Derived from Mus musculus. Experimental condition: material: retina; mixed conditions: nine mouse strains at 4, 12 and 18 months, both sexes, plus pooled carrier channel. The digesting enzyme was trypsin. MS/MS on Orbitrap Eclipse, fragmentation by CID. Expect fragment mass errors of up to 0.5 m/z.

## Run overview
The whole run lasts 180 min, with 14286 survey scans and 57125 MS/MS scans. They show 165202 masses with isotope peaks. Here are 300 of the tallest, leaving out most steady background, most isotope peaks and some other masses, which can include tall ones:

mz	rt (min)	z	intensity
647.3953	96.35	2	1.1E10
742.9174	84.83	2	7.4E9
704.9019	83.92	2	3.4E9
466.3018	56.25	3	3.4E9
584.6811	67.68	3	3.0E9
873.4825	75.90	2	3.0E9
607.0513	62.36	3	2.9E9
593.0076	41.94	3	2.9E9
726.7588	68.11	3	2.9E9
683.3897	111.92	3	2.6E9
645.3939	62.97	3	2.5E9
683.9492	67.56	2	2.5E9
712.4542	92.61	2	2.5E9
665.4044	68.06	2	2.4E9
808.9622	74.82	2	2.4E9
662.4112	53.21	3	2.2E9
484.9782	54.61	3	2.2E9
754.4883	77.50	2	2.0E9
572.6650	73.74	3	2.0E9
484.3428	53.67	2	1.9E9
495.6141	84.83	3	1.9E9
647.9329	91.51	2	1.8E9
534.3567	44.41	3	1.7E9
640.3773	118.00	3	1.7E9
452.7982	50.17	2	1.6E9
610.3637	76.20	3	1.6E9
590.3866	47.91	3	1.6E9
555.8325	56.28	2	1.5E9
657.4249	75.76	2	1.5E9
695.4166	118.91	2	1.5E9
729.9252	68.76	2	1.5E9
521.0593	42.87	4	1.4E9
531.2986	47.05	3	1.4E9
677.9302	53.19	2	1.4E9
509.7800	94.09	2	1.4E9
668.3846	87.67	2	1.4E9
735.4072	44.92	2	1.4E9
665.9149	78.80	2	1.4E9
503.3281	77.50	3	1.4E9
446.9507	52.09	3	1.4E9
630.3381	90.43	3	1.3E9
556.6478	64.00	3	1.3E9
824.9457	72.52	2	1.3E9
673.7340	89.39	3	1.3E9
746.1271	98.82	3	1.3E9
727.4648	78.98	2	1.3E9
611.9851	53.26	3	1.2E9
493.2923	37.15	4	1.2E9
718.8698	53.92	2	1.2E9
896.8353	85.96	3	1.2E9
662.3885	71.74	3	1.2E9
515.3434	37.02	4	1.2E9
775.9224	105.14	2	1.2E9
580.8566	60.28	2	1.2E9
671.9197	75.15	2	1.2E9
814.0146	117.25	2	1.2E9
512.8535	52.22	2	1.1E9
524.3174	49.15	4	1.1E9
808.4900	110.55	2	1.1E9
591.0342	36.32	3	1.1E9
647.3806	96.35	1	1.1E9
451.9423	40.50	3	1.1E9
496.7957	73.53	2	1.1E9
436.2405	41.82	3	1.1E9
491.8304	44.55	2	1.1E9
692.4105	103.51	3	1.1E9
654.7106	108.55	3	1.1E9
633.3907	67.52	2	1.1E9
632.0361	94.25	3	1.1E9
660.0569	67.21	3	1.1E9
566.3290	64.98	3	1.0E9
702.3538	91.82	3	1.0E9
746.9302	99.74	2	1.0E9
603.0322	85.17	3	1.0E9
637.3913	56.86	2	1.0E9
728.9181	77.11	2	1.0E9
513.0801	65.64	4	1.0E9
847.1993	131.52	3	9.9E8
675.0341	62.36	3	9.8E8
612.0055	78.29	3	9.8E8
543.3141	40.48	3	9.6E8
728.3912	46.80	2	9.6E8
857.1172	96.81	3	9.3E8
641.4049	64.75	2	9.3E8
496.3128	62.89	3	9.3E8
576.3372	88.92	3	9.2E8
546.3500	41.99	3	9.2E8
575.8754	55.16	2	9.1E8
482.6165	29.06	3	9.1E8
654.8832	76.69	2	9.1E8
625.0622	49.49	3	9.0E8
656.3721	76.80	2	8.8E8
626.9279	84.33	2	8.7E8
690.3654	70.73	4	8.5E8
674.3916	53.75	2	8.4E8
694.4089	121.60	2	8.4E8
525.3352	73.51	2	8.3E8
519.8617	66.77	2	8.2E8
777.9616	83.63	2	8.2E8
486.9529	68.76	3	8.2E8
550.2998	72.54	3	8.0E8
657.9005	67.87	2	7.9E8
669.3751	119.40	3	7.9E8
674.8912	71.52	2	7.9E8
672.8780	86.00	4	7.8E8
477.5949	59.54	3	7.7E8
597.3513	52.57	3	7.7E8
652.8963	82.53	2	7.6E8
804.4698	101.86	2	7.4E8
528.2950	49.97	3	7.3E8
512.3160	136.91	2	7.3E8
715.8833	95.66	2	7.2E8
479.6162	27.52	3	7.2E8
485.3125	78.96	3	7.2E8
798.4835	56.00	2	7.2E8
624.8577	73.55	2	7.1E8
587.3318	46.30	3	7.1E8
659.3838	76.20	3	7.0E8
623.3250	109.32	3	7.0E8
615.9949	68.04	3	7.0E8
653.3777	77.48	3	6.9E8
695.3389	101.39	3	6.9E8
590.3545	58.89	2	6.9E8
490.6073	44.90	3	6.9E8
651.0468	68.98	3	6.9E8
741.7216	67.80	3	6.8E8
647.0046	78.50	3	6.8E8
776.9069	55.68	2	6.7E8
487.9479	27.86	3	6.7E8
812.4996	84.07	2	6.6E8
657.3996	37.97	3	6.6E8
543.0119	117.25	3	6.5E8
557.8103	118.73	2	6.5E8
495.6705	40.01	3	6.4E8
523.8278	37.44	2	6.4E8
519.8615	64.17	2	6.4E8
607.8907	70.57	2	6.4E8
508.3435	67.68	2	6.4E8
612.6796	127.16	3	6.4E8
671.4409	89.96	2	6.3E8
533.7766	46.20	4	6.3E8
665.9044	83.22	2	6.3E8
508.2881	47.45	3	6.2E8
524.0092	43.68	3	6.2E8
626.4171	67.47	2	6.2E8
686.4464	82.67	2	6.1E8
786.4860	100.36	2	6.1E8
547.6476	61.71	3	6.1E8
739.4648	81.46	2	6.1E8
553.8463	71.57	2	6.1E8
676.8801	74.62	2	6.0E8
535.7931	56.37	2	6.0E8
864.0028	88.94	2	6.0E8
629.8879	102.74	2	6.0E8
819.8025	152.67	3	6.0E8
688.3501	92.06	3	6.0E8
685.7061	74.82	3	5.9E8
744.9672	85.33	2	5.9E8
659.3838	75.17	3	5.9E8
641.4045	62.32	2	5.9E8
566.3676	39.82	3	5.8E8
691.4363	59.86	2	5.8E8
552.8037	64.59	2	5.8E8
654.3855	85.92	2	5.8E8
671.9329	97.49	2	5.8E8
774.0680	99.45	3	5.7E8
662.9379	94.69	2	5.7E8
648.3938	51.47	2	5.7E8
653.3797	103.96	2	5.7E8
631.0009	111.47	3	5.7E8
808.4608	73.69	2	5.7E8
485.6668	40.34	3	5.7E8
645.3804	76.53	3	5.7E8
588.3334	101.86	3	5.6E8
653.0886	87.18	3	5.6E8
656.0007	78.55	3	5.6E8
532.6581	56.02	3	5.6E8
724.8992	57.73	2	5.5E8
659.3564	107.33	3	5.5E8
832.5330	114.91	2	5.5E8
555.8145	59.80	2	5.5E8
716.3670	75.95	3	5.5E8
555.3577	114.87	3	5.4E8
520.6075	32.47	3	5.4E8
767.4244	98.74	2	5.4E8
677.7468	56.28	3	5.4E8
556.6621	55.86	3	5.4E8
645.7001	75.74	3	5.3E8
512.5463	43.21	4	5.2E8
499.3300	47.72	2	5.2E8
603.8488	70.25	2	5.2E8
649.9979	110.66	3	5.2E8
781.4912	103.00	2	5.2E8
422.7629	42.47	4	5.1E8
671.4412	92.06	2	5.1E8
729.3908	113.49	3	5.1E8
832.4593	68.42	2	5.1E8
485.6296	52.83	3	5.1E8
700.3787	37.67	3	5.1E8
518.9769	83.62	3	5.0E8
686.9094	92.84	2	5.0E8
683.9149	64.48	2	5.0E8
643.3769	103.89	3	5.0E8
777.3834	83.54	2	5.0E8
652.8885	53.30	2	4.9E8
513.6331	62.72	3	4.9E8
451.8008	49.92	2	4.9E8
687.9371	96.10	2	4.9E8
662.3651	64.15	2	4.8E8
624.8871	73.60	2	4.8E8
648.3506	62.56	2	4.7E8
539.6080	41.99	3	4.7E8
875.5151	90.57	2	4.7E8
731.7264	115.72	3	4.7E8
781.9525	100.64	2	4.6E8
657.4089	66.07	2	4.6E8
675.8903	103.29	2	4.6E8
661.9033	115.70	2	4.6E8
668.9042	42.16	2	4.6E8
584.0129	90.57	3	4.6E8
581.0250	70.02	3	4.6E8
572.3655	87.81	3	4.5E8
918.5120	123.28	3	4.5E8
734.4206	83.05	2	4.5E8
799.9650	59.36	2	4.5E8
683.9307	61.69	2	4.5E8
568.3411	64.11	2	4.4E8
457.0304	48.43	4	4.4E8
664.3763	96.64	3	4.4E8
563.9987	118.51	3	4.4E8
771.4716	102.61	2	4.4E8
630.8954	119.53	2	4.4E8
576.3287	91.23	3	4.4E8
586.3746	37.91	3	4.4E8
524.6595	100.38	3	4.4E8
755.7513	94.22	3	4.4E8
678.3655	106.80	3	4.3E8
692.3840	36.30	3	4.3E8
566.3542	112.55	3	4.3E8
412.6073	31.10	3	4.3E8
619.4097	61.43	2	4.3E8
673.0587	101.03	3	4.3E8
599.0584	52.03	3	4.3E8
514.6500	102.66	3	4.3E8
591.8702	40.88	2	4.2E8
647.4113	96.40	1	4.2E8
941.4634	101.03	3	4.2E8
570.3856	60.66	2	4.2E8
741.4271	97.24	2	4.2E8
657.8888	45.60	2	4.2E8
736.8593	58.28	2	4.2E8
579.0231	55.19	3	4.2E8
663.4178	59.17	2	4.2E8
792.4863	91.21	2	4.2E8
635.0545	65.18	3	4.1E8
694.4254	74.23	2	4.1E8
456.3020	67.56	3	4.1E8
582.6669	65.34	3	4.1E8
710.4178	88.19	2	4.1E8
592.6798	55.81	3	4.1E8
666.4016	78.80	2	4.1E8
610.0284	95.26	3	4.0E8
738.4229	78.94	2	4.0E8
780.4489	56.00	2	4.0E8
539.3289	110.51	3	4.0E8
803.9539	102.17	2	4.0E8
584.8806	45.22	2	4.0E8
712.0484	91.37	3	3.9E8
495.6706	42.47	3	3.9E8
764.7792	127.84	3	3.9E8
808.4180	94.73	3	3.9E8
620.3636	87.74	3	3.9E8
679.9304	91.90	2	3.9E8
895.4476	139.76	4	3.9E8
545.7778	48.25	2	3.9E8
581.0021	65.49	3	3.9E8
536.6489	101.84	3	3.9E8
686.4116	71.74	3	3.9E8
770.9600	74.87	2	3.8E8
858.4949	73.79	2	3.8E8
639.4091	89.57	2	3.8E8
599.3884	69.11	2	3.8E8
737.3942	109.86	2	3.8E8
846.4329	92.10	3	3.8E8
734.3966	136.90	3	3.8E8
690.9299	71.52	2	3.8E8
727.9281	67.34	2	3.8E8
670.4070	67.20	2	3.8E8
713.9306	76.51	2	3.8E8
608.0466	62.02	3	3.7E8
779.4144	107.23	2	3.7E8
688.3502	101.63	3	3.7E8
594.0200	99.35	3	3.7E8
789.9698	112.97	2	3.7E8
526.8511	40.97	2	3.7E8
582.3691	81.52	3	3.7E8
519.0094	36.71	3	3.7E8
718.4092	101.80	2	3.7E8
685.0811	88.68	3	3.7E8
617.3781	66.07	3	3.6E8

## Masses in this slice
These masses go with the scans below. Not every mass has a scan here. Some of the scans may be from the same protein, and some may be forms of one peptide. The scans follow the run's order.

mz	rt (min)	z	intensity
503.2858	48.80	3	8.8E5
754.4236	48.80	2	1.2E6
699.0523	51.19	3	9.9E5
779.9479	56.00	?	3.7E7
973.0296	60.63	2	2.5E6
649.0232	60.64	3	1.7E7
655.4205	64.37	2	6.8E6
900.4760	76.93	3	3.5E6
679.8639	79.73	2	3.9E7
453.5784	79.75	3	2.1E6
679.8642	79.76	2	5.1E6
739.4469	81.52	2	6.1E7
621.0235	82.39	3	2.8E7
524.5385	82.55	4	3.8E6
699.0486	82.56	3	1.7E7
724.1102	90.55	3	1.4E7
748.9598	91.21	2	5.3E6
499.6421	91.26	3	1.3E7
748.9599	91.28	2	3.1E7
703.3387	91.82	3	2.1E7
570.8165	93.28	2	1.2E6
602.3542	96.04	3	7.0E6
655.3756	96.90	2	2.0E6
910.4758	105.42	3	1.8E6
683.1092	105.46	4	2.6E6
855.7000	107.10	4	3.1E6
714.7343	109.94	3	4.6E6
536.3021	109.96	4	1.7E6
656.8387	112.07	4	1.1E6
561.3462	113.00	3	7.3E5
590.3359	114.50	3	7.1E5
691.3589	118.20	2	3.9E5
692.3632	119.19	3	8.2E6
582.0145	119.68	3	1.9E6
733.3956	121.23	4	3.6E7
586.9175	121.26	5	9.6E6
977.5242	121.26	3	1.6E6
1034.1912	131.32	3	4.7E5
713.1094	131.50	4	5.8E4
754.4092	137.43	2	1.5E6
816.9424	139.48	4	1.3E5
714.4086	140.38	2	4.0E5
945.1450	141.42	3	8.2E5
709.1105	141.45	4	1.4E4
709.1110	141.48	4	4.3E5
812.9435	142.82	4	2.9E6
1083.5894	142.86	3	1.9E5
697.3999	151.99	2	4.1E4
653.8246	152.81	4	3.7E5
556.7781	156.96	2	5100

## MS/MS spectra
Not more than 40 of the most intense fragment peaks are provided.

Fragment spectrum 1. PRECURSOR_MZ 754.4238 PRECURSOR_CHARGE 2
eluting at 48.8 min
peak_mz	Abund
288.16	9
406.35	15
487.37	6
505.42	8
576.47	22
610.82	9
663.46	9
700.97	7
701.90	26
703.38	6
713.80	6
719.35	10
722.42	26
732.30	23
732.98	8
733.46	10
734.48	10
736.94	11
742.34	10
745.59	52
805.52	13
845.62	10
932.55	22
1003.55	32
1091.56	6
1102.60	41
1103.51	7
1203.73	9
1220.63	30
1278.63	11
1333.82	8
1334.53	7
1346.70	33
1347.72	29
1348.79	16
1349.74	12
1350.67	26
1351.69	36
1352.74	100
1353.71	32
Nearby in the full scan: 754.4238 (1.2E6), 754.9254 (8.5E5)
Peaks accounted for:
y2 288.16
y6 703.38
y8 845.62
y9 932.55
y10 1003.55
y11 1102.60
b1 406.35
b2 505.42
b3 576.47
b4 663.46
b5 734.48
b6 805.52
b9 1091.56
b10 1220.63
b11 1333.82
b2-H2O 487.37
b10-NH3 1203.73
p-H2O^2 745.59
y11 isotope 1103.51
Proposed peptides:
  [+304.2071]-TVASAATANEIR - high
Source protein: RalBP1-associated Eps domain-containing protein 1 (Reps1, O54916)

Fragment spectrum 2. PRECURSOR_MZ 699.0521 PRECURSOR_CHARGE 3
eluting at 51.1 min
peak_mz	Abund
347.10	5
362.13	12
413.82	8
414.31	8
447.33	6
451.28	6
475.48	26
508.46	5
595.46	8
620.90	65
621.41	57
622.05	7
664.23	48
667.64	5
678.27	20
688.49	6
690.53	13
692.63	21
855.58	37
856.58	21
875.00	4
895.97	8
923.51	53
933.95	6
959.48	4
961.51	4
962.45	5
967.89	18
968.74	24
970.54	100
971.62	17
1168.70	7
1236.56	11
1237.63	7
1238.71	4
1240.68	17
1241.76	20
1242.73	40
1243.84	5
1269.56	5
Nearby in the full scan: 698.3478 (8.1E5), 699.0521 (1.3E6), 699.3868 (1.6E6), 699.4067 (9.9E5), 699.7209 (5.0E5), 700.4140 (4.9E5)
Peaks accounted for:
y1 451.28
y2 508.46
y3 595.46
y4 692.63
y5 855.58
y6 970.54
y9 1269.56
b4^2 413.82
b8 1240.68
b8^2 620.90
y5 isotope 856.58
y6 isotope 971.62
Proposed peptides:
  [+304.2071]-HRLDLGEDYPSGK[+304.2071] - high
Source protein: ATP-dependent RNA helicase DHX15 (Dhx15, O35286)

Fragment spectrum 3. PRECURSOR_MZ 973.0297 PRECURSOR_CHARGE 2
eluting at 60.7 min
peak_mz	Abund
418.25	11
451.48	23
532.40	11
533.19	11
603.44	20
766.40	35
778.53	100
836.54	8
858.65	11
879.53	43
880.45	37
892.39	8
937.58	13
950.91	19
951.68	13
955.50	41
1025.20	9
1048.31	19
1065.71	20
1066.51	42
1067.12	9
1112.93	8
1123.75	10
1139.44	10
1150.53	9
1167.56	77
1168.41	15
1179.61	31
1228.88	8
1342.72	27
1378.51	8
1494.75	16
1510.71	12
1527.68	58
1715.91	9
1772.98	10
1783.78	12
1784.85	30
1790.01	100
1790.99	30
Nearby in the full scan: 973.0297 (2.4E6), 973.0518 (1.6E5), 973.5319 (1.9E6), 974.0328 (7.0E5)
Peaks accounted for:
y1 451.48
y4 778.53
y5 879.53
y7 1065.71
y8 1179.61
y9 1342.72
y11 1527.68
b1 418.25
b2 532.40
b3 603.44
b4 766.40
b6 937.58
b7 1066.51
b8 1167.56
b11 1494.75
y11-NH3 1510.71
b8-NH3 1150.53
b8 isotope 1168.41
Proposed peptides:
  [+304.2071]-INAYNGETPTEK[+304.2071] - high
Source protein: Peroxiredoxin-6 (Prdx6, O08709)

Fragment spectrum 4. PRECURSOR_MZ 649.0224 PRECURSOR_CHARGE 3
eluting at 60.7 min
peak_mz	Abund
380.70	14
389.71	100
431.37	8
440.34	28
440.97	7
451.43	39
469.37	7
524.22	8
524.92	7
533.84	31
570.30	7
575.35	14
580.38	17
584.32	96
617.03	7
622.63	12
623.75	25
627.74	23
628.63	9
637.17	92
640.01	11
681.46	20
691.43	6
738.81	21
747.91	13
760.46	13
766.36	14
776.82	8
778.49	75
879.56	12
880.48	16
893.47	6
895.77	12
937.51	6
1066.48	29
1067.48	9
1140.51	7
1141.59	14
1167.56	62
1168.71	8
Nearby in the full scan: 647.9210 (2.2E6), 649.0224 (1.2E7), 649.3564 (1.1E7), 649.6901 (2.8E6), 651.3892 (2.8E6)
The same neutral mass as scan 3, in a different charge state and at about the same time. Shared peaks include scan 3's b4, b6, b7, b8, y1, y4 and y5.
Peaks accounted for:
y1 451.43
y2 580.38
y3 681.46
y4 778.49
y4^2 389.71
y5 879.56
y5^2 440.34
b4 766.36
b5 880.48
b6 937.51
b6^2 469.37
b7 1066.48
b8 1167.56
b8^2 584.32
b11^2 747.91
y4-H2O 760.46
b9-H2O^2 623.75
b11-H2O^2 738.81
a3 or b8-H2O^2 575.35
b7 isotope 1067.48
b8 isotope 1168.71
Proposed peptides:
  [+304.2071]-INAYNGETPTEK[+304.2071] - high
Source protein: Peroxiredoxin-6 (Prdx6, O08709)

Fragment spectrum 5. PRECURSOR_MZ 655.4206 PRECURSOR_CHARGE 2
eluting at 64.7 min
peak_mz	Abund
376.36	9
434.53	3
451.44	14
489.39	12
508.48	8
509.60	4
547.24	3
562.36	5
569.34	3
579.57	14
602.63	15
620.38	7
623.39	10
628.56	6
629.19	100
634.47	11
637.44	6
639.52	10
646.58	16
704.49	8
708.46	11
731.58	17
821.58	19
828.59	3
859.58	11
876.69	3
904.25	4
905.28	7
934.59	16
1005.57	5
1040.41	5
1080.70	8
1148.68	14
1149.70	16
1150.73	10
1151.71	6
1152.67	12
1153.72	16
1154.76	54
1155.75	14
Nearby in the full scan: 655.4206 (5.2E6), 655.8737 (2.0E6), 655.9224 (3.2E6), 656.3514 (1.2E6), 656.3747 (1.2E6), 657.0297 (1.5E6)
Peaks accounted for:
y1 451.44
y3 579.57
y5 821.58
y6 934.59
b1 376.36
b2 489.39
b4 731.58
b6 859.58
y3-NH3 562.36
p-H2O^2 646.58
Proposed peptides:
  [+304.2071]-ALELGAK[+304.2071] - low
  [+304.2071]-LALEAGK[+304.2071] - very low

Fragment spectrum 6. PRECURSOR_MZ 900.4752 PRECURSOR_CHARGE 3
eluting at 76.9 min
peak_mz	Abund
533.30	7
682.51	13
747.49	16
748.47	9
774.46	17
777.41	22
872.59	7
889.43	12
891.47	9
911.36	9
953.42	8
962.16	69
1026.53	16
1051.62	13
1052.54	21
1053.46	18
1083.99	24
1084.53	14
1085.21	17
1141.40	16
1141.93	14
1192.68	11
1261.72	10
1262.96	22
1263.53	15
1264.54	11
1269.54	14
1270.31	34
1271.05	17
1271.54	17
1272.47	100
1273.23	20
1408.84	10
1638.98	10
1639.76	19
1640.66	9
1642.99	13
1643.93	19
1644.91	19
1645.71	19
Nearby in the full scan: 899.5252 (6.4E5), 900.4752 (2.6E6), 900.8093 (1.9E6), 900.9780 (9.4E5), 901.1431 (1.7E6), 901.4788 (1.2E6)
Peaks accounted for:
y6 682.51
y19^2 962.16
y21^2 1083.99
y22^2 1141.40
b2 533.30
b4 777.41
b8 1192.68
b22^2 1262.96
b5-H2O 872.59
a9 1261.72
Proposed peptides:
  [+304.2071]-LDEDLC[+57.0215]AAPANGGSVSRPPVTLR - fairly high
Source protein: Poly(rC)-binding protein 4 (Pcbp4, P57724)

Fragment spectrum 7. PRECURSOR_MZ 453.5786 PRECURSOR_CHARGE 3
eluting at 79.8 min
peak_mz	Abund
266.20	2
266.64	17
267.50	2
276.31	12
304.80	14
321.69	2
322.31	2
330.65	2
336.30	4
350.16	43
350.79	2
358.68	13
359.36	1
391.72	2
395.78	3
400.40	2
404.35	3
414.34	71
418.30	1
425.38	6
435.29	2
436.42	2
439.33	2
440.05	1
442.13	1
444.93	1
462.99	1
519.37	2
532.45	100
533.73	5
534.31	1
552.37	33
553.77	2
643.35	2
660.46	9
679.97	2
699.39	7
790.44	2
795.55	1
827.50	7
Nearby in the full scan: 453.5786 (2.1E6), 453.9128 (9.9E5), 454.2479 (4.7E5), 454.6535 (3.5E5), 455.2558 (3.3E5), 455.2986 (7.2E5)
Peaks accounted for:
y3 435.29
y4 532.45
y4^2 266.64
y5 660.46
y6^2 404.35
b2 552.37
b3 699.39
b3^2 350.16
b4 827.50
b4^2 414.34
Proposed peptides:
  [+304.2071]-SC[+57.0215]FQPLFR - high
Source protein: Protein NDRG2 (Ndrg2, Q9QYG0)

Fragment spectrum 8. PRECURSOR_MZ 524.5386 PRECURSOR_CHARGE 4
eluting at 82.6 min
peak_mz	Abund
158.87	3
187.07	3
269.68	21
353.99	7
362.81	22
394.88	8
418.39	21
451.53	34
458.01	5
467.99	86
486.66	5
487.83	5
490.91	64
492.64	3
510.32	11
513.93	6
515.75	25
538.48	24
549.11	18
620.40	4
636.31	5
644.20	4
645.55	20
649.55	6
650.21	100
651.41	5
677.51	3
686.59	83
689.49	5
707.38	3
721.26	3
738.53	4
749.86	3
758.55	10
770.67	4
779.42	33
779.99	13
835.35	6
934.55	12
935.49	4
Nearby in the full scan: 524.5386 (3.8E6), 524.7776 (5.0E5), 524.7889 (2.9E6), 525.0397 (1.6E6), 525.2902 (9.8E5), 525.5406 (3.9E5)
Peaks accounted for:
y1 451.53
y2 538.48
y2^2 269.68
y3^2 362.81
y8^2 645.55
y10^2 738.53
b3 620.40
b6^2 467.99
b10^2 686.59
b11^2 779.42
y8-H2O^2 636.31
b4-H2O 689.49
b10-H2O^2 677.51
Proposed peptides:
  [+304.2071]-SIDSVEDHLAWSK[+304.2071] - high
Source protein: Peroxiredoxin-6 (Prdx6, O08709)

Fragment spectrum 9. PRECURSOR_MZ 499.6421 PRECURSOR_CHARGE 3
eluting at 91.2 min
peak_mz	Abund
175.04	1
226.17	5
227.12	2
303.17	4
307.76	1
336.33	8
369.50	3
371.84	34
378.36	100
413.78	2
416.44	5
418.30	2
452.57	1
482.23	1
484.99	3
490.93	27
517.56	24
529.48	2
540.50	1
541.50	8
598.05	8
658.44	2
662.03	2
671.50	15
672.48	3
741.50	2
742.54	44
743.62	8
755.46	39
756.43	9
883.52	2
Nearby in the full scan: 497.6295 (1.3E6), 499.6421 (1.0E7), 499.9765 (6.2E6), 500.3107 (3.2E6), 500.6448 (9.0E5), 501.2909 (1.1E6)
Peaks accounted for:
y2 303.17
y3 416.44
y4 529.48
y5 658.44
y6 755.46
y6^2 378.36
y8 883.52
y9^2 490.93
b1 418.30
b2 517.56
b4 671.50
b4^2 336.33
b5 742.54
b5^2 371.84
b7^2 484.99
b8^2 541.50
b9^2 598.05
y6-H2O^2 369.50
b4 isotope 672.48
b5 isotope 743.62
y6 isotope 756.43
Proposed peptides:
  [+304.2071]-IVPGAPELLQR - high
Source protein: Chronophin (Pdxp, P60487)

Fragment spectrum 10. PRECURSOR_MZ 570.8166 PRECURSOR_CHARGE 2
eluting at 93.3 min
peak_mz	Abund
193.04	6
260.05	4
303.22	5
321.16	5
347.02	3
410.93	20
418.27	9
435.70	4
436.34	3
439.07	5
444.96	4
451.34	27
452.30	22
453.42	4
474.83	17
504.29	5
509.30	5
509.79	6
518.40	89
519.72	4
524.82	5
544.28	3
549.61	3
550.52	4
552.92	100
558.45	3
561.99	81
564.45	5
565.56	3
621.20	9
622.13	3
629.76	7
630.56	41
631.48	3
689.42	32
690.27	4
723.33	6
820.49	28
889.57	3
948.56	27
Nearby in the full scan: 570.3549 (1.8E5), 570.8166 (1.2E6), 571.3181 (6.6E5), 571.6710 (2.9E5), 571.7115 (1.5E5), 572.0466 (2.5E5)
Peaks accounted for:
y2 193.04
y3 321.16
y7 723.33
b1 418.27
b4 689.42
b5 820.49
b6 948.56
y3-H2O 303.22
b3-H2O 558.45
p-H2O^2 561.99
b4 isotope 690.27
Proposed peptides:
  [+304.2071]-LTGLMQSS - high
Source protein: Regulator of G-protein signaling 6 (Rgs6, Q9Z2H2)

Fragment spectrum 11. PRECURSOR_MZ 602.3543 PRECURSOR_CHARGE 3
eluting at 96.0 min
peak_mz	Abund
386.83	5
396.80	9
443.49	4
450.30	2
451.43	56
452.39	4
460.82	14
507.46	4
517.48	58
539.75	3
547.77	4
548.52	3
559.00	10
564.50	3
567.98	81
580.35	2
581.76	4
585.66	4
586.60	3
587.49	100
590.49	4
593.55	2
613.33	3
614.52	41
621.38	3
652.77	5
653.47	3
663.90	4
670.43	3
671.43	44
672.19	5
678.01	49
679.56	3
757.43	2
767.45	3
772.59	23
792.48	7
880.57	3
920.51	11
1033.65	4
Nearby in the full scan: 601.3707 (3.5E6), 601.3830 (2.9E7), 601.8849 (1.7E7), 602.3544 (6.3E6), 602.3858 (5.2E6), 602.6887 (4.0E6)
Peaks accounted for:
y1 451.43
y2 614.52
y3 671.43
y4 772.59
y4^2 386.83
y5^2 443.49
y6^2 507.46
b3 679.56
b4 792.48
b4^2 396.80
b5 920.51
b5^2 460.82
b6 1033.65
b6^2 517.48
b7^2 567.98
b9^2 678.01
y3-H2O 653.47
b7-H2O^2 559.00
b8-H2O^2 587.49
y1 isotope 452.39
Proposed peptides:
  [+304.2071]-TC[+57.0215]LLQITGYK[+304.2071] - high
Source protein: ELMO domain-containing protein 2 (Elmod2, Q8BGF6)

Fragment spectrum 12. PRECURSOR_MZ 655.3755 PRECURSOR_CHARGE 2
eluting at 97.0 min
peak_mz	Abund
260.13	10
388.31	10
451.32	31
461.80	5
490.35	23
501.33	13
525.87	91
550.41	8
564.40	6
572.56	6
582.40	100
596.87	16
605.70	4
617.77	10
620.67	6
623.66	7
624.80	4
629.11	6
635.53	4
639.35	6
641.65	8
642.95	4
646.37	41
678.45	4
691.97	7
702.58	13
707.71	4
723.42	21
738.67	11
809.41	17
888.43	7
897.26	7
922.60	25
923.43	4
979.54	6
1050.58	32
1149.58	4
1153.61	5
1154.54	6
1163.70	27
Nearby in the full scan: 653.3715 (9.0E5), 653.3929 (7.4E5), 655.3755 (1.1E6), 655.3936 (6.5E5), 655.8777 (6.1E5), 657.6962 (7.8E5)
Peaks accounted for:
y2 260.13
y4 388.31
y5 501.33
y6 572.56
b4 738.67
b5 809.41
b6 922.60
b7 979.54
b8 1050.58
b9 1163.70
a3 639.35
p-H2O^2 646.37
b6 isotope 923.43
Proposed peptides:
  [+304.2071]-FQSAAIGALQ - high
Source protein: Histone H3.3 (H3-3a, P84244) (or a close relative)

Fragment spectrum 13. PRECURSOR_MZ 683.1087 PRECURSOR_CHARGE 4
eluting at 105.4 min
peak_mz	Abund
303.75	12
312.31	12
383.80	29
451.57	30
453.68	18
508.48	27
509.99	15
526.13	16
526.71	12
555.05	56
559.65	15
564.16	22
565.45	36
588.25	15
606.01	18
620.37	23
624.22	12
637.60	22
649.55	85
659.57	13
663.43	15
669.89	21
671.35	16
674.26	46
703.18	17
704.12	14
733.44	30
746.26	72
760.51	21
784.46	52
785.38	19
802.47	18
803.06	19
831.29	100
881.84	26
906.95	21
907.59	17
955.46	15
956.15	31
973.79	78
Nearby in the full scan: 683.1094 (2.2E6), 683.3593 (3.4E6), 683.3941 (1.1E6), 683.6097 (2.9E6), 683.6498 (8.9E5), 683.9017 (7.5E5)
Peaks accounted for:
y1 451.57
y2 508.48
y5^2 453.68
y6^2 509.99
y7^2 559.65
y10^2 746.26
y11^2 802.47
y12^2 831.29
y13^2 881.84
y13^3 588.25
y15^2 973.79
y15^3 649.55
y16^3 703.18
b4 784.46
b9^2 620.37
b4 isotope 785.38
Proposed peptides:
  [+304.2071]-SMTC[+57.0215]PSTGLEEDVLFHIGK[+304.2071] - high
Source protein: 2-oxoglutarate dehydrogenase complex component E1 (Ogdh, Q60597)

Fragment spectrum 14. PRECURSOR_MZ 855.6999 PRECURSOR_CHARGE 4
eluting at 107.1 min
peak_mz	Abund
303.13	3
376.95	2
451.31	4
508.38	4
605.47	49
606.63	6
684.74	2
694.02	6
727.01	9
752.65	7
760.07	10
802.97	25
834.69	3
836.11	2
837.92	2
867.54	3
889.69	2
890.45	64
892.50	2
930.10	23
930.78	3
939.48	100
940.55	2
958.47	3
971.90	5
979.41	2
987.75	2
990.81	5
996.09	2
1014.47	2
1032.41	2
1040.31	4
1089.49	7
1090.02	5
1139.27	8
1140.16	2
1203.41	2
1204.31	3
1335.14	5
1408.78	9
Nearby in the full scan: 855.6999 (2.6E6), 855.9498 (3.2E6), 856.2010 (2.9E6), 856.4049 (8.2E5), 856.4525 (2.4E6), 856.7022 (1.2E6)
Peaks accounted for:
y1 451.31
y2 508.38
y3 605.47
y5 867.54
y6 1014.47
b15^2 1040.31
b16^2 1089.49
b16^3 727.01
b17^2 1139.27
b17^3 760.07
b18^3 802.97
b20^3 890.45
b21^3 939.48
y3 isotope 606.63
Proposed peptides:
  [+304.2071]-VEHINLHPELDGQEYVVEFDFPGK[+304.2071] - fairly high
Source protein: DNA topoisomerase 1 (Top1, Q04750)

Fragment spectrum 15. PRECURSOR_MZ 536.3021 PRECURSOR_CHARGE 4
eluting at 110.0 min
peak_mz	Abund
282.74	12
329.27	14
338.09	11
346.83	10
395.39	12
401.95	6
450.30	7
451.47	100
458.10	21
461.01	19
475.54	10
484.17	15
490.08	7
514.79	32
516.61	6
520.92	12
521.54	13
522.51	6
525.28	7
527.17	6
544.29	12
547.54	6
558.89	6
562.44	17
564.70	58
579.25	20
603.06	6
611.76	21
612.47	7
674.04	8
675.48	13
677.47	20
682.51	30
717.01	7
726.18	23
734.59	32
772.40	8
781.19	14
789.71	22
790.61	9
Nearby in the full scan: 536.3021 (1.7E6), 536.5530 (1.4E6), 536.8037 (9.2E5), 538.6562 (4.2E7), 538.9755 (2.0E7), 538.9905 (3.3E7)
Peaks accounted for:
y1 451.47
y2 564.70
y8^2 677.47
y9^2 734.59
b2 475.54
b3 562.44
b5 789.71
b6^2 461.01
b9^2 682.51
y7-H2O^2 603.06
b7-H2O^2 516.61
b10-H2O^2 717.01
b11-H2O^2 781.19
b5 isotope 790.61
Proposed peptides:
  [+304.2071]-GISLNMEQWSQLK[+304.2071] - high
Source protein: Activated RNA polymerase II transcriptional coactivator p15 (Sub1, P11031)

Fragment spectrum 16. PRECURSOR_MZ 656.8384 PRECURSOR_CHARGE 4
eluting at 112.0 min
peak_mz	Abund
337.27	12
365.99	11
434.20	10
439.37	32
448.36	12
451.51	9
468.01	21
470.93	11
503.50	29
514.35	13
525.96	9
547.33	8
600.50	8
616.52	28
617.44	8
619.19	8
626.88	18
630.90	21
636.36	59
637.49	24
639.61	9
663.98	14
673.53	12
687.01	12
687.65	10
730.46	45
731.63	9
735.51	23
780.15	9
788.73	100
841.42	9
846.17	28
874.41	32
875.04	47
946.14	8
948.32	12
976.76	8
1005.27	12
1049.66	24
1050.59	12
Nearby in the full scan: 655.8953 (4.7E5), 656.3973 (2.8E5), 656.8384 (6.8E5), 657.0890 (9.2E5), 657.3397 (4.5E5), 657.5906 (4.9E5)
Peaks accounted for:
y4 448.36
y6 636.36
y7 735.51
y11^2 626.88
y14^2 788.73
y15^2 846.17
y16^2 874.41
y17^2 948.32
y18^2 976.76
y19^2 1005.27
b2 503.50
b3 616.52
b4 673.53
b5 730.46
b5^2 365.99
b6^2 439.37
b7^2 468.01
b8 1049.66
b11^2 687.01
b3 isotope 617.44
y6 isotope 637.49
b5 isotope 731.63
b8 isotope 1050.59
Proposed peptides:
  [+304.2071]-VVIGGFGDPLIC[+57.0215]DNQVSTGDTR - high
Source protein: Agrin (Agrn, M0QWP1)

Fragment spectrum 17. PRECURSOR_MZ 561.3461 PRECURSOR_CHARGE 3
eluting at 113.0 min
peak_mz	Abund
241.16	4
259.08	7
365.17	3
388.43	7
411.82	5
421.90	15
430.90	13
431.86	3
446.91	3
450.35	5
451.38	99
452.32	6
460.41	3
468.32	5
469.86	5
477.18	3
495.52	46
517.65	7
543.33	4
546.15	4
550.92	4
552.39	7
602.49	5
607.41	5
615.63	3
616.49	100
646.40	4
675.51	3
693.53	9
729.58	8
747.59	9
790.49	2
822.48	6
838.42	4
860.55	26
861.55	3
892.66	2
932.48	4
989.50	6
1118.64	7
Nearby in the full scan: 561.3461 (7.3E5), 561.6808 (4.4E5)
Peaks accounted for:
y1 451.38
y3 693.53
y4 822.48
y4^2 411.82
y5^2 468.32
b3 646.40
b4 747.59
b5 860.55
b5^2 430.90
b6 989.50
b6^2 495.52
b7 1118.64
b8^2 616.49
y3-H2O 675.51
b5-H2O^2 421.90
b7-H2O^2 550.92
b8-H2O^2 607.41
y1 isotope 452.32
b5 isotope 861.55
Proposed peptides:
  [+304.2071]-IVETIEELK[+304.2071] - high
Source protein: Zinc finger MYM-type protein 3 (Zmym3, Q9JLM4)

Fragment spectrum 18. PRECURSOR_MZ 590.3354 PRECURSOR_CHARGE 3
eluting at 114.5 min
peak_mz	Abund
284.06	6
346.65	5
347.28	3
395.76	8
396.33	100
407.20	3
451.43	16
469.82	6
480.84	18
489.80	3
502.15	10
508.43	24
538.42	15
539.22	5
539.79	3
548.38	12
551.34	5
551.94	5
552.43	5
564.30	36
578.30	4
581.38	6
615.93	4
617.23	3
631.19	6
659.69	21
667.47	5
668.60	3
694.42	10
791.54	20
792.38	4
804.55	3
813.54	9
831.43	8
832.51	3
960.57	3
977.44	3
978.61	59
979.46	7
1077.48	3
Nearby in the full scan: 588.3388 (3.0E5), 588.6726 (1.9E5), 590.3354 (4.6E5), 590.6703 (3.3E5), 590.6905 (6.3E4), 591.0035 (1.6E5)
Peaks accounted for:
y1 451.43
y2 508.43
y3 694.42
y4 791.54
y4^2 396.33
y5^2 469.82
b2 581.38
b4 831.43
b5 978.61
b5^2 489.80
b6^2 538.42
b8^2 659.69
y8-H2O^2 667.47
b4-H2O 813.54
b5-H2O 960.57
b5-H2O^2 480.84
y4 isotope 792.38
b4 isotope 832.51
b5 isotope 979.46
Proposed peptides:
  [+304.2071]-LYYSFPWGK[+304.2071] - high
Source protein: DNA polymerase subunit gamma-2 (Polg2, Q9QZM2)

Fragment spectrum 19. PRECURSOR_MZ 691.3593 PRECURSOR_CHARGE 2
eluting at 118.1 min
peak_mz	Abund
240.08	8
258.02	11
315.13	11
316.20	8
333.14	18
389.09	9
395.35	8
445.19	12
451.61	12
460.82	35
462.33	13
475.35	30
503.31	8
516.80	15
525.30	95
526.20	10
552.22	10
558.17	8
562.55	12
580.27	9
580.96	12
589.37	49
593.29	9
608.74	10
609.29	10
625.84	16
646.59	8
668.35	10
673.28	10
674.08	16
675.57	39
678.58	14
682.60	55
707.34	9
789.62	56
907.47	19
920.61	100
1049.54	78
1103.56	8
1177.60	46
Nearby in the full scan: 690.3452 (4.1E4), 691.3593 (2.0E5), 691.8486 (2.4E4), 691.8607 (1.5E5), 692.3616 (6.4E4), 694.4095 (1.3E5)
Against scan 15, this peptide measures about 760.48 Da lighter. Recurring here: scan 15's b2, b3 and b5.
Peaks accounted for:
y2 333.14
y3 462.33
y4 593.29
y5 707.34
y7 907.47
b2 475.35
b3 562.55
b4 675.57
b5 789.62
b6 920.61
b7 1049.54
b8 1177.60
y2-H2O 315.13
y3-NH3 445.19
p-H2O^2 682.60
Proposed peptides:
  [+304.2071]-GISLNMEQW - high
Source protein: Activated RNA polymerase II transcriptional coactivator p15 (Sub1, P11031)

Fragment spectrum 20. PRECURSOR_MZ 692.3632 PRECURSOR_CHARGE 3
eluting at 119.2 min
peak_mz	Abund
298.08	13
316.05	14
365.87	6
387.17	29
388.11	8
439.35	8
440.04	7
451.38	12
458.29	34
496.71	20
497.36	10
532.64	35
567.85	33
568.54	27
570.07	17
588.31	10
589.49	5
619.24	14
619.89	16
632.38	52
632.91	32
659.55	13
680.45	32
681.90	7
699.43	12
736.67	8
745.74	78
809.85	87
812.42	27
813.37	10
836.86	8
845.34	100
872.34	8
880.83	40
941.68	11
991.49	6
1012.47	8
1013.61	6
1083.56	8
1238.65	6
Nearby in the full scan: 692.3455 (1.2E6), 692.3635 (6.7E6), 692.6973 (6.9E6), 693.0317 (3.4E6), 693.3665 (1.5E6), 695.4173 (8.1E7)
Peaks accounted for:
y1 451.38
y2 588.31
y3 659.55
y4^2 365.87
y5^2 439.35
y7^2 532.64
y8^2 567.85
y9^2 632.38
y11^2 745.74
y12^2 809.85
y13^2 845.34
y14^2 880.83
b3 316.05
b4 387.17
b5 458.29
b7 699.43
b8 812.42
b9 941.68
b10 1012.47
b11 1083.56
y11-H2O^2 736.67
b3-H2O 298.08
b4 isotope 388.11
b8 isotope 813.37
b10 isotope 1013.61
Proposed peptides:
  [+42.0106]-GSEAAQLLEAADFAAHK[+304.2071] - high
Source protein: Guanosine-3',5'-bis(diphosphate) 3'-pyrophosphohydrolase MESH1 (Hddc3, Q9D114)

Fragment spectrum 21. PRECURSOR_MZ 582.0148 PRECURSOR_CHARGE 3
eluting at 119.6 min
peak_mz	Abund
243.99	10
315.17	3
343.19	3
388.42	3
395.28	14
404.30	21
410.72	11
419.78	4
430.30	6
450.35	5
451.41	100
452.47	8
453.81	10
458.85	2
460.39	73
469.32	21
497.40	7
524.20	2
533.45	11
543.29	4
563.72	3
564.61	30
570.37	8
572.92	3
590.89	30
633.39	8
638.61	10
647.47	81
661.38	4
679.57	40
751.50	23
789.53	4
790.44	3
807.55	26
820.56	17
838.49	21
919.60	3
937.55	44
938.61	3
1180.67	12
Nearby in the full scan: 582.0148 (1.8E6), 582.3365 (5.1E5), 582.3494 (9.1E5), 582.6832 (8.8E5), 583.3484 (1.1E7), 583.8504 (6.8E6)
Peaks accounted for:
y1 451.41
y2 564.61
y3 679.57
y4 807.55
y4^2 404.30
y5^2 453.81
y6^2 497.40
b3 751.50
b4 838.49
b4^2 419.78
b5 937.55
b5^2 469.32
b6^2 533.45
b7 1180.67
b7^2 590.89
y3-H2O 661.38
y4-H2O 789.53
y4-H2O^2 395.28
b4-H2O 820.56
b4-H2O^2 410.72
b5-H2O 919.60
b5-H2O^2 460.39
y4-H2O isotope 790.44
b5 isotope 938.61
Proposed peptides:
  [+304.2071]-FWLSVQDLK[+304.2071] - high
Source protein: Regulator of G-protein signaling 6 (Rgs6, Q9Z2H2)

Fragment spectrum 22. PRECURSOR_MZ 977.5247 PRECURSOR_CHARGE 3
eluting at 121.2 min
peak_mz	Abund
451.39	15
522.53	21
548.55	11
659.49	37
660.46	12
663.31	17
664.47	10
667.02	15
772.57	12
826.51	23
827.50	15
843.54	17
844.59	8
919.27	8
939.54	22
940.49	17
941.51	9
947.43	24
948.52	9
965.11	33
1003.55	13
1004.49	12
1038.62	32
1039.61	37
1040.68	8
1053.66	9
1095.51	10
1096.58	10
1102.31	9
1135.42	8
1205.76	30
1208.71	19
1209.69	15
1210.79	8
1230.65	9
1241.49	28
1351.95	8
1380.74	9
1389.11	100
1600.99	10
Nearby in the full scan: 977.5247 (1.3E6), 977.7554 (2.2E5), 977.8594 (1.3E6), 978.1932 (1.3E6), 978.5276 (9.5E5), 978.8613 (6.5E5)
Peaks accounted for:
y1 451.39
y2 522.53
y3 659.49
y4 772.57
y5 843.54
y6 1003.55
y8 1230.65
y14^2 947.43
b4 663.31
b5 826.51
b6 939.54
b7 1038.62
b8 1095.51
b8^2 548.55
b9 1208.71
y3 isotope 660.46
b5 isotope 827.50
y5 isotope 844.59
b9 isotope 1209.69
Proposed peptides:
  [+304.2071]-ASEAYLVGLFEDTNLC[+57.0215]AIHAK[+304.2071] - high
Source protein: Histone H3.3 (H3-3a, P84244) (or a close relative)

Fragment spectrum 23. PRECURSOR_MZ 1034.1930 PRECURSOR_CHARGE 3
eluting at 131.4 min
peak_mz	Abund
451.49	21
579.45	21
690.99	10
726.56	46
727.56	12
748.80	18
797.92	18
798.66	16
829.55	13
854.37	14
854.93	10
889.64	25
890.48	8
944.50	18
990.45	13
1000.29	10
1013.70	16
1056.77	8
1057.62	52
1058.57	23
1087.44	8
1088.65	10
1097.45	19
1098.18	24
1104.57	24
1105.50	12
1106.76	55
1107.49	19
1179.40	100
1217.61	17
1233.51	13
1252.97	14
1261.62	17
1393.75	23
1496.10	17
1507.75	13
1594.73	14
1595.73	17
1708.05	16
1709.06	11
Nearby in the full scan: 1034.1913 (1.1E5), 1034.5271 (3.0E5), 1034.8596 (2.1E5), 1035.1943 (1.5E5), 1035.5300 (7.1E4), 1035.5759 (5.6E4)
Peaks accounted for:
y1 451.49
y2 579.45
y3 726.56
y4 889.64
y6 1104.57
y7 1233.51
y8 1393.75
b5 829.55
b6 944.50
b7 1057.62
b8 1217.61
b9^2 690.99
b10^2 748.80
b11 1594.73
b11^2 797.92
b12 1708.05
b12^2 854.37
b16^2 1106.76
b18^2 1261.62
y13-H2O^2 1013.70
b17-H2O^2 1179.40
y5 or b14-H2O^2 990.45
y3 isotope 727.56
y4 isotope 890.48
b7 isotope 1058.57
y6 isotope 1105.50
b11 isotope 1595.73
b12 isotope 1709.06
Proposed peptides:
  [+304.2071]-LSNPLDIC[+57.0215]YDVLC[+57.0215]ENTYFQK[+304.2071] - high
Source protein: WD repeat-containing protein 11 (Wdr11, Q8K1X1)

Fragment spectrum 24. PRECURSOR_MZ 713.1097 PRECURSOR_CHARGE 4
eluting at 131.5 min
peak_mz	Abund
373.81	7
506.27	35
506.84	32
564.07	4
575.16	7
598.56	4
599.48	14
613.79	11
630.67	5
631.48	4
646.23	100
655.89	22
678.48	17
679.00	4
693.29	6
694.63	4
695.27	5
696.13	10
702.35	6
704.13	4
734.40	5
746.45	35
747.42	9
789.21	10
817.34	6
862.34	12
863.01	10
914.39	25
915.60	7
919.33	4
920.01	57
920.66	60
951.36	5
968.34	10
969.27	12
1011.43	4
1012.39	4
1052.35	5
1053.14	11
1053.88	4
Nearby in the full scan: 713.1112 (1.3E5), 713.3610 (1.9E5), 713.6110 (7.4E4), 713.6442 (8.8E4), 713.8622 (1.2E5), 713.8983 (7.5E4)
Peaks accounted for:
y6 746.45
y6^2 373.81
y7 817.34
y8 914.39
y9 1011.43
y9^2 506.27
b11^2 789.21
b12^2 862.34
b13^2 920.01
b14^2 968.34
y6 isotope 747.42
Proposed peptides:
  [+304.2071]-LGIDDLVHFDFM[+15.9949]DPPAPETLMR - fairly high
Source protein: ATP-dependent RNA helicase DHX15 (Dhx15, O35286)

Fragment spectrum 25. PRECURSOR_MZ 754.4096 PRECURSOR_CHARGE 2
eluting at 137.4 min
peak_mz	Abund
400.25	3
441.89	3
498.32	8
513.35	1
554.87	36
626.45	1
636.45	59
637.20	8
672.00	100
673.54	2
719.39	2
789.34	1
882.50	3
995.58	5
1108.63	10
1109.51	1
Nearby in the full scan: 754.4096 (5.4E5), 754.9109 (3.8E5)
Peaks accounted for:
y3 400.25
y4 513.35
b5 719.39
b6 882.50
b7 995.58
b8 1108.63
b8 isotope 1109.51
Proposed peptides:
  [+304.2071]-GNTAAYLLYAF - fairly high
Source protein: Arginine--tRNA ligase, cytoplasmic (Rars1, Q9D0I9)

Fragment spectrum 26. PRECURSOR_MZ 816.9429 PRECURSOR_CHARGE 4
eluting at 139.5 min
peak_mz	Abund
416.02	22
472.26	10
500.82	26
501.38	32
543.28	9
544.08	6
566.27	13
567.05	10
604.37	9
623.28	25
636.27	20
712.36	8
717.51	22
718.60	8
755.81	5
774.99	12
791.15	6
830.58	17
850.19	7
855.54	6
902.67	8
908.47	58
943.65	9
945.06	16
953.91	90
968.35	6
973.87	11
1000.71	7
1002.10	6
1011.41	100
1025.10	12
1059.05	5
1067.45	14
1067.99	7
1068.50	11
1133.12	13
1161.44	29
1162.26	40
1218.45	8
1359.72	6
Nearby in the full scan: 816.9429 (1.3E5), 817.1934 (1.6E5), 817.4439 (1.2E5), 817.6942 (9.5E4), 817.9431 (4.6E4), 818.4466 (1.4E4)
Peaks accounted for:
y5 543.28
y11^2 791.15
y12^2 855.54
y14^2 953.91
y14^3 636.27
y15^2 1011.41
y16^2 1067.45
y16^3 712.36
y17^2 1133.12
y17^3 755.81
y18^2 1161.44
y18^3 774.99
y19^2 1218.45
y20^3 850.19
b3 604.37
b4 717.51
b5 830.58
b5^2 416.02
b6 943.65
b7 1000.71
b7^2 500.82
b10 1359.72
y15-H2O^2 1002.10
b4 isotope 718.60
Proposed peptides:
  [+304.2071]-DLAILLGMLDPVEK[+304.2071]DDNNM[+15.9949]PVTAR - high
Source protein: Peroxiredoxin-6 (Prdx6, O08709)

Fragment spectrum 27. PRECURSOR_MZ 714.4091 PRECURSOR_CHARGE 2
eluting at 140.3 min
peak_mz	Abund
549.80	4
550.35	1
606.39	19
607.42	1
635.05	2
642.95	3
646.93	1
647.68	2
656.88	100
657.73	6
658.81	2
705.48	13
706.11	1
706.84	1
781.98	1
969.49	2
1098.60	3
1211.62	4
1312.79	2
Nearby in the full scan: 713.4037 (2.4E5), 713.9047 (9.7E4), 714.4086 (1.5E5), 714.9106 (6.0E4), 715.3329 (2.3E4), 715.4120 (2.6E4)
Peaks accounted for:
b6 969.49
b7 1098.60
b8 1211.62
b9 1312.79
p-H2O^2 705.48
Proposed peptides:
  [+304.2071]-LFLAGYELTP - fairly high
Source protein: Vacuolar protein sorting-associated protein 26B (Vps26b, Q8C0E2)

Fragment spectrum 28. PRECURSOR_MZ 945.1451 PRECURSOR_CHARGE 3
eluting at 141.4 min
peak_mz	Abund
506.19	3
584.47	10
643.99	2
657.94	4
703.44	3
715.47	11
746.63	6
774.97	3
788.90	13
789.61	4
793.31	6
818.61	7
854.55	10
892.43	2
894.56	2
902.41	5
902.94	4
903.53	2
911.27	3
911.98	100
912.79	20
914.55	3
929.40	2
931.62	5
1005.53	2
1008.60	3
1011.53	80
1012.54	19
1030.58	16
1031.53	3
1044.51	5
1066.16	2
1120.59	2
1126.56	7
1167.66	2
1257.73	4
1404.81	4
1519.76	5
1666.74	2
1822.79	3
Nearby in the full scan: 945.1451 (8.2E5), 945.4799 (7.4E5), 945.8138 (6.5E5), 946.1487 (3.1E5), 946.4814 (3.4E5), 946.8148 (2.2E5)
Compared with scan 24, the neutral mass is about 16.00 Da lighter. Recurring here: scan 24's b11^2, y6, y8 and y9. Moved by the same mass, divided by the ion's charge: scan 24's b12^2 to 854.55, b13^2 to 911.98.
Peaks accounted for:
y6 746.63
y8 914.55
y9 1011.53
y10 1126.56
y11 1257.73
y12 1404.81
y13 1519.76
y14 1666.74
y15^2 902.41
y17^2 1008.60
y18^2 1066.16
b4 703.44
b5 818.61
b6 931.62
b7 1030.58
b8 1167.66
b8^2 584.47
b9^2 657.94
b10^2 715.47
b11^2 788.90
b12^2 854.55
b13 1822.79
b13^2 911.98
b16^2 1044.51
y9 isotope 1012.54
b7 isotope 1031.53
Proposed peptides:
  [+304.2071]-LGIDDLVHFDFMDPPAPETLMR - high
Source protein: ATP-dependent RNA helicase DHX15 (Dhx15, O35286)

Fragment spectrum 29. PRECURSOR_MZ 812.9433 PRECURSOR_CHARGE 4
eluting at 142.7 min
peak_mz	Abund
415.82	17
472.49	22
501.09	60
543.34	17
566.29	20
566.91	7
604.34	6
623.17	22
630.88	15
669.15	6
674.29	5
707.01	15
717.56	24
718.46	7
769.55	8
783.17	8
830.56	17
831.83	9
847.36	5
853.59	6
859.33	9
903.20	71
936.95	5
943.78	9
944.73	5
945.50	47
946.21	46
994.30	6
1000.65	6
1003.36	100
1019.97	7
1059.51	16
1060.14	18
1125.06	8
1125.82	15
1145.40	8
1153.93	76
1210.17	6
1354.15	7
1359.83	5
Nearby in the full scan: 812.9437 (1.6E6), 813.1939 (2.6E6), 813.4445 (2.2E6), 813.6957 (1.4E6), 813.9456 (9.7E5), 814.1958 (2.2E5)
Compared with scan 26, this peptide measures about 16.00 Da lighter. Recurring here: that scan's b4, b5, b5^2, b6, b7, b7^2, b10 and y5. Shifted by that mass, divided by the ion's charge: scan 26's y11^2 to 783.17, y12^2 to 847.36, y14^2 to 945.50, y14^3 to 630.88, y15^2 to 1003.36.
Peaks accounted for:
y5 543.34
y6 674.29
y10^2 566.91
y11^2 783.17
y12^2 847.36
y14^2 945.50
y14^3 630.88
y15^2 1003.36
y15^3 669.15
y16^3 707.01
y17^2 1125.06
y18^2 1153.93
y19^2 1210.17
b3 604.34
b4 717.56
b5 830.56
b5^2 415.82
b6 943.78
b6^2 472.49
b7 1000.65
b7^2 501.09
b9^2 623.17
b10 1359.83
b19^2 1354.15
y15-H2O^2 994.30
y16^2 or b14^2 1059.51
b4 isotope 718.46
b6 isotope 944.73
Proposed peptides:
  [+304.2071]-DLAILLGMLDPVEK[+304.2071]DDNNMPVTAR - high
Source protein: Peroxiredoxin-6 (Prdx6, O08709)

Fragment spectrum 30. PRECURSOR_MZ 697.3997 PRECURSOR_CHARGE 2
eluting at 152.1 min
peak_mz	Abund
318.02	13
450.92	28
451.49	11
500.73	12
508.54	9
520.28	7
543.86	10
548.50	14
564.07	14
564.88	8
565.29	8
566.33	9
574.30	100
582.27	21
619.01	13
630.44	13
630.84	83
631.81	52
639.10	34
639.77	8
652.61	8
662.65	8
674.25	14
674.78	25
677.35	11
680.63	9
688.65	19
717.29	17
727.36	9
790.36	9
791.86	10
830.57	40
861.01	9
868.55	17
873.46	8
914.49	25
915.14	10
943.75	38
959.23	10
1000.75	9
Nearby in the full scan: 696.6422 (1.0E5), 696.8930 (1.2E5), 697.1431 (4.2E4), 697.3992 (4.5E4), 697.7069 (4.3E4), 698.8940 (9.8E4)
Relative to scan 26, this peptide measures about 1870.96 Da lighter. The peaks in common include that scan's b4, b5, b6 and b7.
Peaks accounted for:
y5 564.07
y6 677.35
y7 790.36
b4 717.29
b5 830.57
b6 943.75
b7 1000.75
p-H2O^2 688.65
Proposed peptides:
  [+304.2071]-DLAILLGM[+15.9949]LD - high
Source protein: Peroxiredoxin-6 (Prdx6, O08709)

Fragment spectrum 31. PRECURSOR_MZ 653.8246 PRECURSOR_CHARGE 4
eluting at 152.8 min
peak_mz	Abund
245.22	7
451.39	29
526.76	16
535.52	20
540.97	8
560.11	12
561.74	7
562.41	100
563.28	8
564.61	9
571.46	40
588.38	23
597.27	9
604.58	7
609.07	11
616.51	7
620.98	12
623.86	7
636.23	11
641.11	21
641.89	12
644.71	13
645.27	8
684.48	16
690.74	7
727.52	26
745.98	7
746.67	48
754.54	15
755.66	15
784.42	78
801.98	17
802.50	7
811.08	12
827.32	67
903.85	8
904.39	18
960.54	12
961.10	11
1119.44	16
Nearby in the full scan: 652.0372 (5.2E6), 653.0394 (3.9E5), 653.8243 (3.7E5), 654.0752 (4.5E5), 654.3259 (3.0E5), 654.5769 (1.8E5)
Peaks accounted for:
y5 562.41
b10^2 754.54
b11^2 811.08
b13^2 903.85
b14^2 960.54
b17^2 1119.44
y2-H2O 245.22
b11-H2O^2 801.98
a3 604.58
y5 isotope 563.28
Proposed peptides:
  [+304.2071]-DLVPHYYVESIADLMEGLED - fairly high
Source protein: Chronophin (Pdxp, P60487)

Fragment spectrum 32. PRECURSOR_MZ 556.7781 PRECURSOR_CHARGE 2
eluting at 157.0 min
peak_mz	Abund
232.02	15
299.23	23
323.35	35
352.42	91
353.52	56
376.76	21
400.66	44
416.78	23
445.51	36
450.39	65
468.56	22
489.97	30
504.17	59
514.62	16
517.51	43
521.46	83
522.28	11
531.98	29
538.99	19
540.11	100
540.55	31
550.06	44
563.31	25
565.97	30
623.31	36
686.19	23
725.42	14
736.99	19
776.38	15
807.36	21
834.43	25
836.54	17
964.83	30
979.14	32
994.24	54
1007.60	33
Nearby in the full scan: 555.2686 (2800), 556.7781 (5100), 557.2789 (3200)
Peaks accounted for: -
Proposed peptides: not identified

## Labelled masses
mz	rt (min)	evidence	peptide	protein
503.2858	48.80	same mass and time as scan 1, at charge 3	[+304.2071]-TVASAATANEIR	Reps1
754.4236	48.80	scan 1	[+304.2071]-TVASAATANEIR	Reps1
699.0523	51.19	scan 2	[+304.2071]-HRLDLGEDYPSGK[+304.2071]	Dhx15
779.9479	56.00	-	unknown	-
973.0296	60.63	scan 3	[+304.2071]-INAYNGETPTEK[+304.2071]	Prdx6
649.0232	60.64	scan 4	[+304.2071]-INAYNGETPTEK[+304.2071]	Prdx6
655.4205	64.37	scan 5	[+304.2071]-ALELGAK[+304.2071] (only a guess)	-
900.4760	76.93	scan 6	[+304.2071]-LDEDLC[+57.0215]AAPANGGSVSRPPVTLR	Pcbp4
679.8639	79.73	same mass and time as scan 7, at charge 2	[+304.2071]-SC[+57.0215]FQPLFR	Ndrg2
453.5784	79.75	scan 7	[+304.2071]-SC[+57.0215]FQPLFR	Ndrg2
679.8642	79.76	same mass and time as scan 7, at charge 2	[+304.2071]-SC[+57.0215]FQPLFR	Ndrg2
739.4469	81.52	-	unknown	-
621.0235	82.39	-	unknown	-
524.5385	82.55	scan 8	[+304.2071]-SIDSVEDHLAWSK[+304.2071]	Prdx6
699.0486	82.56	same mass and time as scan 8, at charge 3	[+304.2071]-SIDSVEDHLAWSK[+304.2071]	Prdx6
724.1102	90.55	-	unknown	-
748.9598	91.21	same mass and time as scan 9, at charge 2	[+304.2071]-IVPGAPELLQR	Pdxp
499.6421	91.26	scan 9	[+304.2071]-IVPGAPELLQR	Pdxp
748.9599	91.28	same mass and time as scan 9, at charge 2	[+304.2071]-IVPGAPELLQR	Pdxp
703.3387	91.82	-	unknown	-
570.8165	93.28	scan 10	[+304.2071]-LTGLMQSS	Rgs6
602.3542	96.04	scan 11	[+304.2071]-TC[+57.0215]LLQITGYK[+304.2071]	Elmod2
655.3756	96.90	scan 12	[+304.2071]-FQSAAIGALQ	H3-3a (or a close relative)
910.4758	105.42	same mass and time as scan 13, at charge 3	[+304.2071]-SMTC[+57.0215]PSTGLEEDVLFHIGK[+304.2071]	Ogdh
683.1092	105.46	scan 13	[+304.2071]-SMTC[+57.0215]PSTGLEEDVLFHIGK[+304.2071]	Ogdh
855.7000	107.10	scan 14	[+304.2071]-VEHINLHPELDGQEYVVEFDFPGK[+304.2071]	Top1
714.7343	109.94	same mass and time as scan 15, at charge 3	[+304.2071]-GISLNMEQWSQLK[+304.2071]	Sub1
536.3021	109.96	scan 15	[+304.2071]-GISLNMEQWSQLK[+304.2071]	Sub1
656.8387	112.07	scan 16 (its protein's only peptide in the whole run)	[+304.2071]-VVIGGFGDPLIC[+57.0215]DNQVSTGDTR	Agrn (rests on one peptide)
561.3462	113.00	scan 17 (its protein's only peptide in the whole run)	[+304.2071]-IVETIEELK[+304.2071]	Zmym3 (rests on one peptide)
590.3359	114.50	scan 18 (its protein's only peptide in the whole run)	[+304.2071]-LYYSFPWGK[+304.2071]	Polg2 (rests on one peptide)
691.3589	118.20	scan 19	[+304.2071]-GISLNMEQW	Sub1
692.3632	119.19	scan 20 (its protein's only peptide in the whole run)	[+42.0106]-GSEAAQLLEAADFAAHK[+304.2071]	Hddc3 (rests on one peptide)
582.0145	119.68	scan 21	[+304.2071]-FWLSVQDLK[+304.2071]	Rgs6
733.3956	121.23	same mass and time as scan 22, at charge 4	[+304.2071]-ASEAYLVGLFEDTNLC[+57.0215]AIHAK[+304.2071]	H3-3a (or a close relative)
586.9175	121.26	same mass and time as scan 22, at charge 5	[+304.2071]-ASEAYLVGLFEDTNLC[+57.0215]AIHAK[+304.2071]	H3-3a (or a close relative)
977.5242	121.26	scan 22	[+304.2071]-ASEAYLVGLFEDTNLC[+57.0215]AIHAK[+304.2071]	H3-3a (or a close relative)
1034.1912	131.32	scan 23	[+304.2071]-LSNPLDIC[+57.0215]YDVLC[+57.0215]ENTYFQK[+304.2071]	Wdr11
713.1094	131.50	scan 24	[+304.2071]-LGIDDLVHFDFM[+15.9949]DPPAPETLMR	Dhx15
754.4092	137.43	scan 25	[+304.2071]-GNTAAYLLYAF	Rars1
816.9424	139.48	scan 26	[+304.2071]-DLAILLGMLDPVEK[+304.2071]DDNNM[+15.9949]PVTAR	Prdx6
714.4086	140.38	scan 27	[+304.2071]-LFLAGYELTP	Vps26b
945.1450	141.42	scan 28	[+304.2071]-LGIDDLVHFDFMDPPAPETLMR	Dhx15
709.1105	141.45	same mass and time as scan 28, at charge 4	[+304.2071]-LGIDDLVHFDFMDPPAPETLMR	Dhx15
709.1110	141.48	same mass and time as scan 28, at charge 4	[+304.2071]-LGIDDLVHFDFMDPPAPETLMR	Dhx15
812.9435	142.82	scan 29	[+304.2071]-DLAILLGMLDPVEK[+304.2071]DDNNMPVTAR	Prdx6
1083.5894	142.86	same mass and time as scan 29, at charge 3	[+304.2071]-DLAILLGMLDPVEK[+304.2071]DDNNMPVTAR	Prdx6
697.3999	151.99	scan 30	[+304.2071]-DLAILLGM[+15.9949]LD	Prdx6
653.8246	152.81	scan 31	[+304.2071]-DLVPHYYVESIADLMEGLED	Pdxp
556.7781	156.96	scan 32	unknown	-

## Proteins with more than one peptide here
- Scans 2, 24 and 28: 2 peptides of ATP-dependent RNA helicase DHX15 (Dhx15, O35286). These scans cover residues 5-17 and 517-538 of its 795 residues.
- Scans 3, 4, 8, 26, 29 and 30: 4 peptides of Peroxiredoxin-6 (Prdx6, O08709). These scans cover residues 72-84, 86-97 and 109-132 of its 224 residues.
- Scans 9 and 31: 2 peptides of Chronophin (Pdxp, P60487). These scans cover residues 36-46 and 273-292 of its 292 residues.
- Scans 10 and 21: 2 peptides of Regulator of G-protein signaling 6 (Rgs6, Q9Z2H2). These scans cover residues 365-373 and 465-472 of its 472 residues.
- Scans 12 and 22: 2 peptides of Histone H3.3 (H3-3a, P84244). These scans cover residues 85-94 and 96-116 of its 136 residues. Each could also come from a close relative.
- Scans 15 and 19: 2 peptides of Activated RNA polymerase II transcriptional coactivator p15 (Sub1, P11031). These scans cover residues 102-114 of its 127 residues.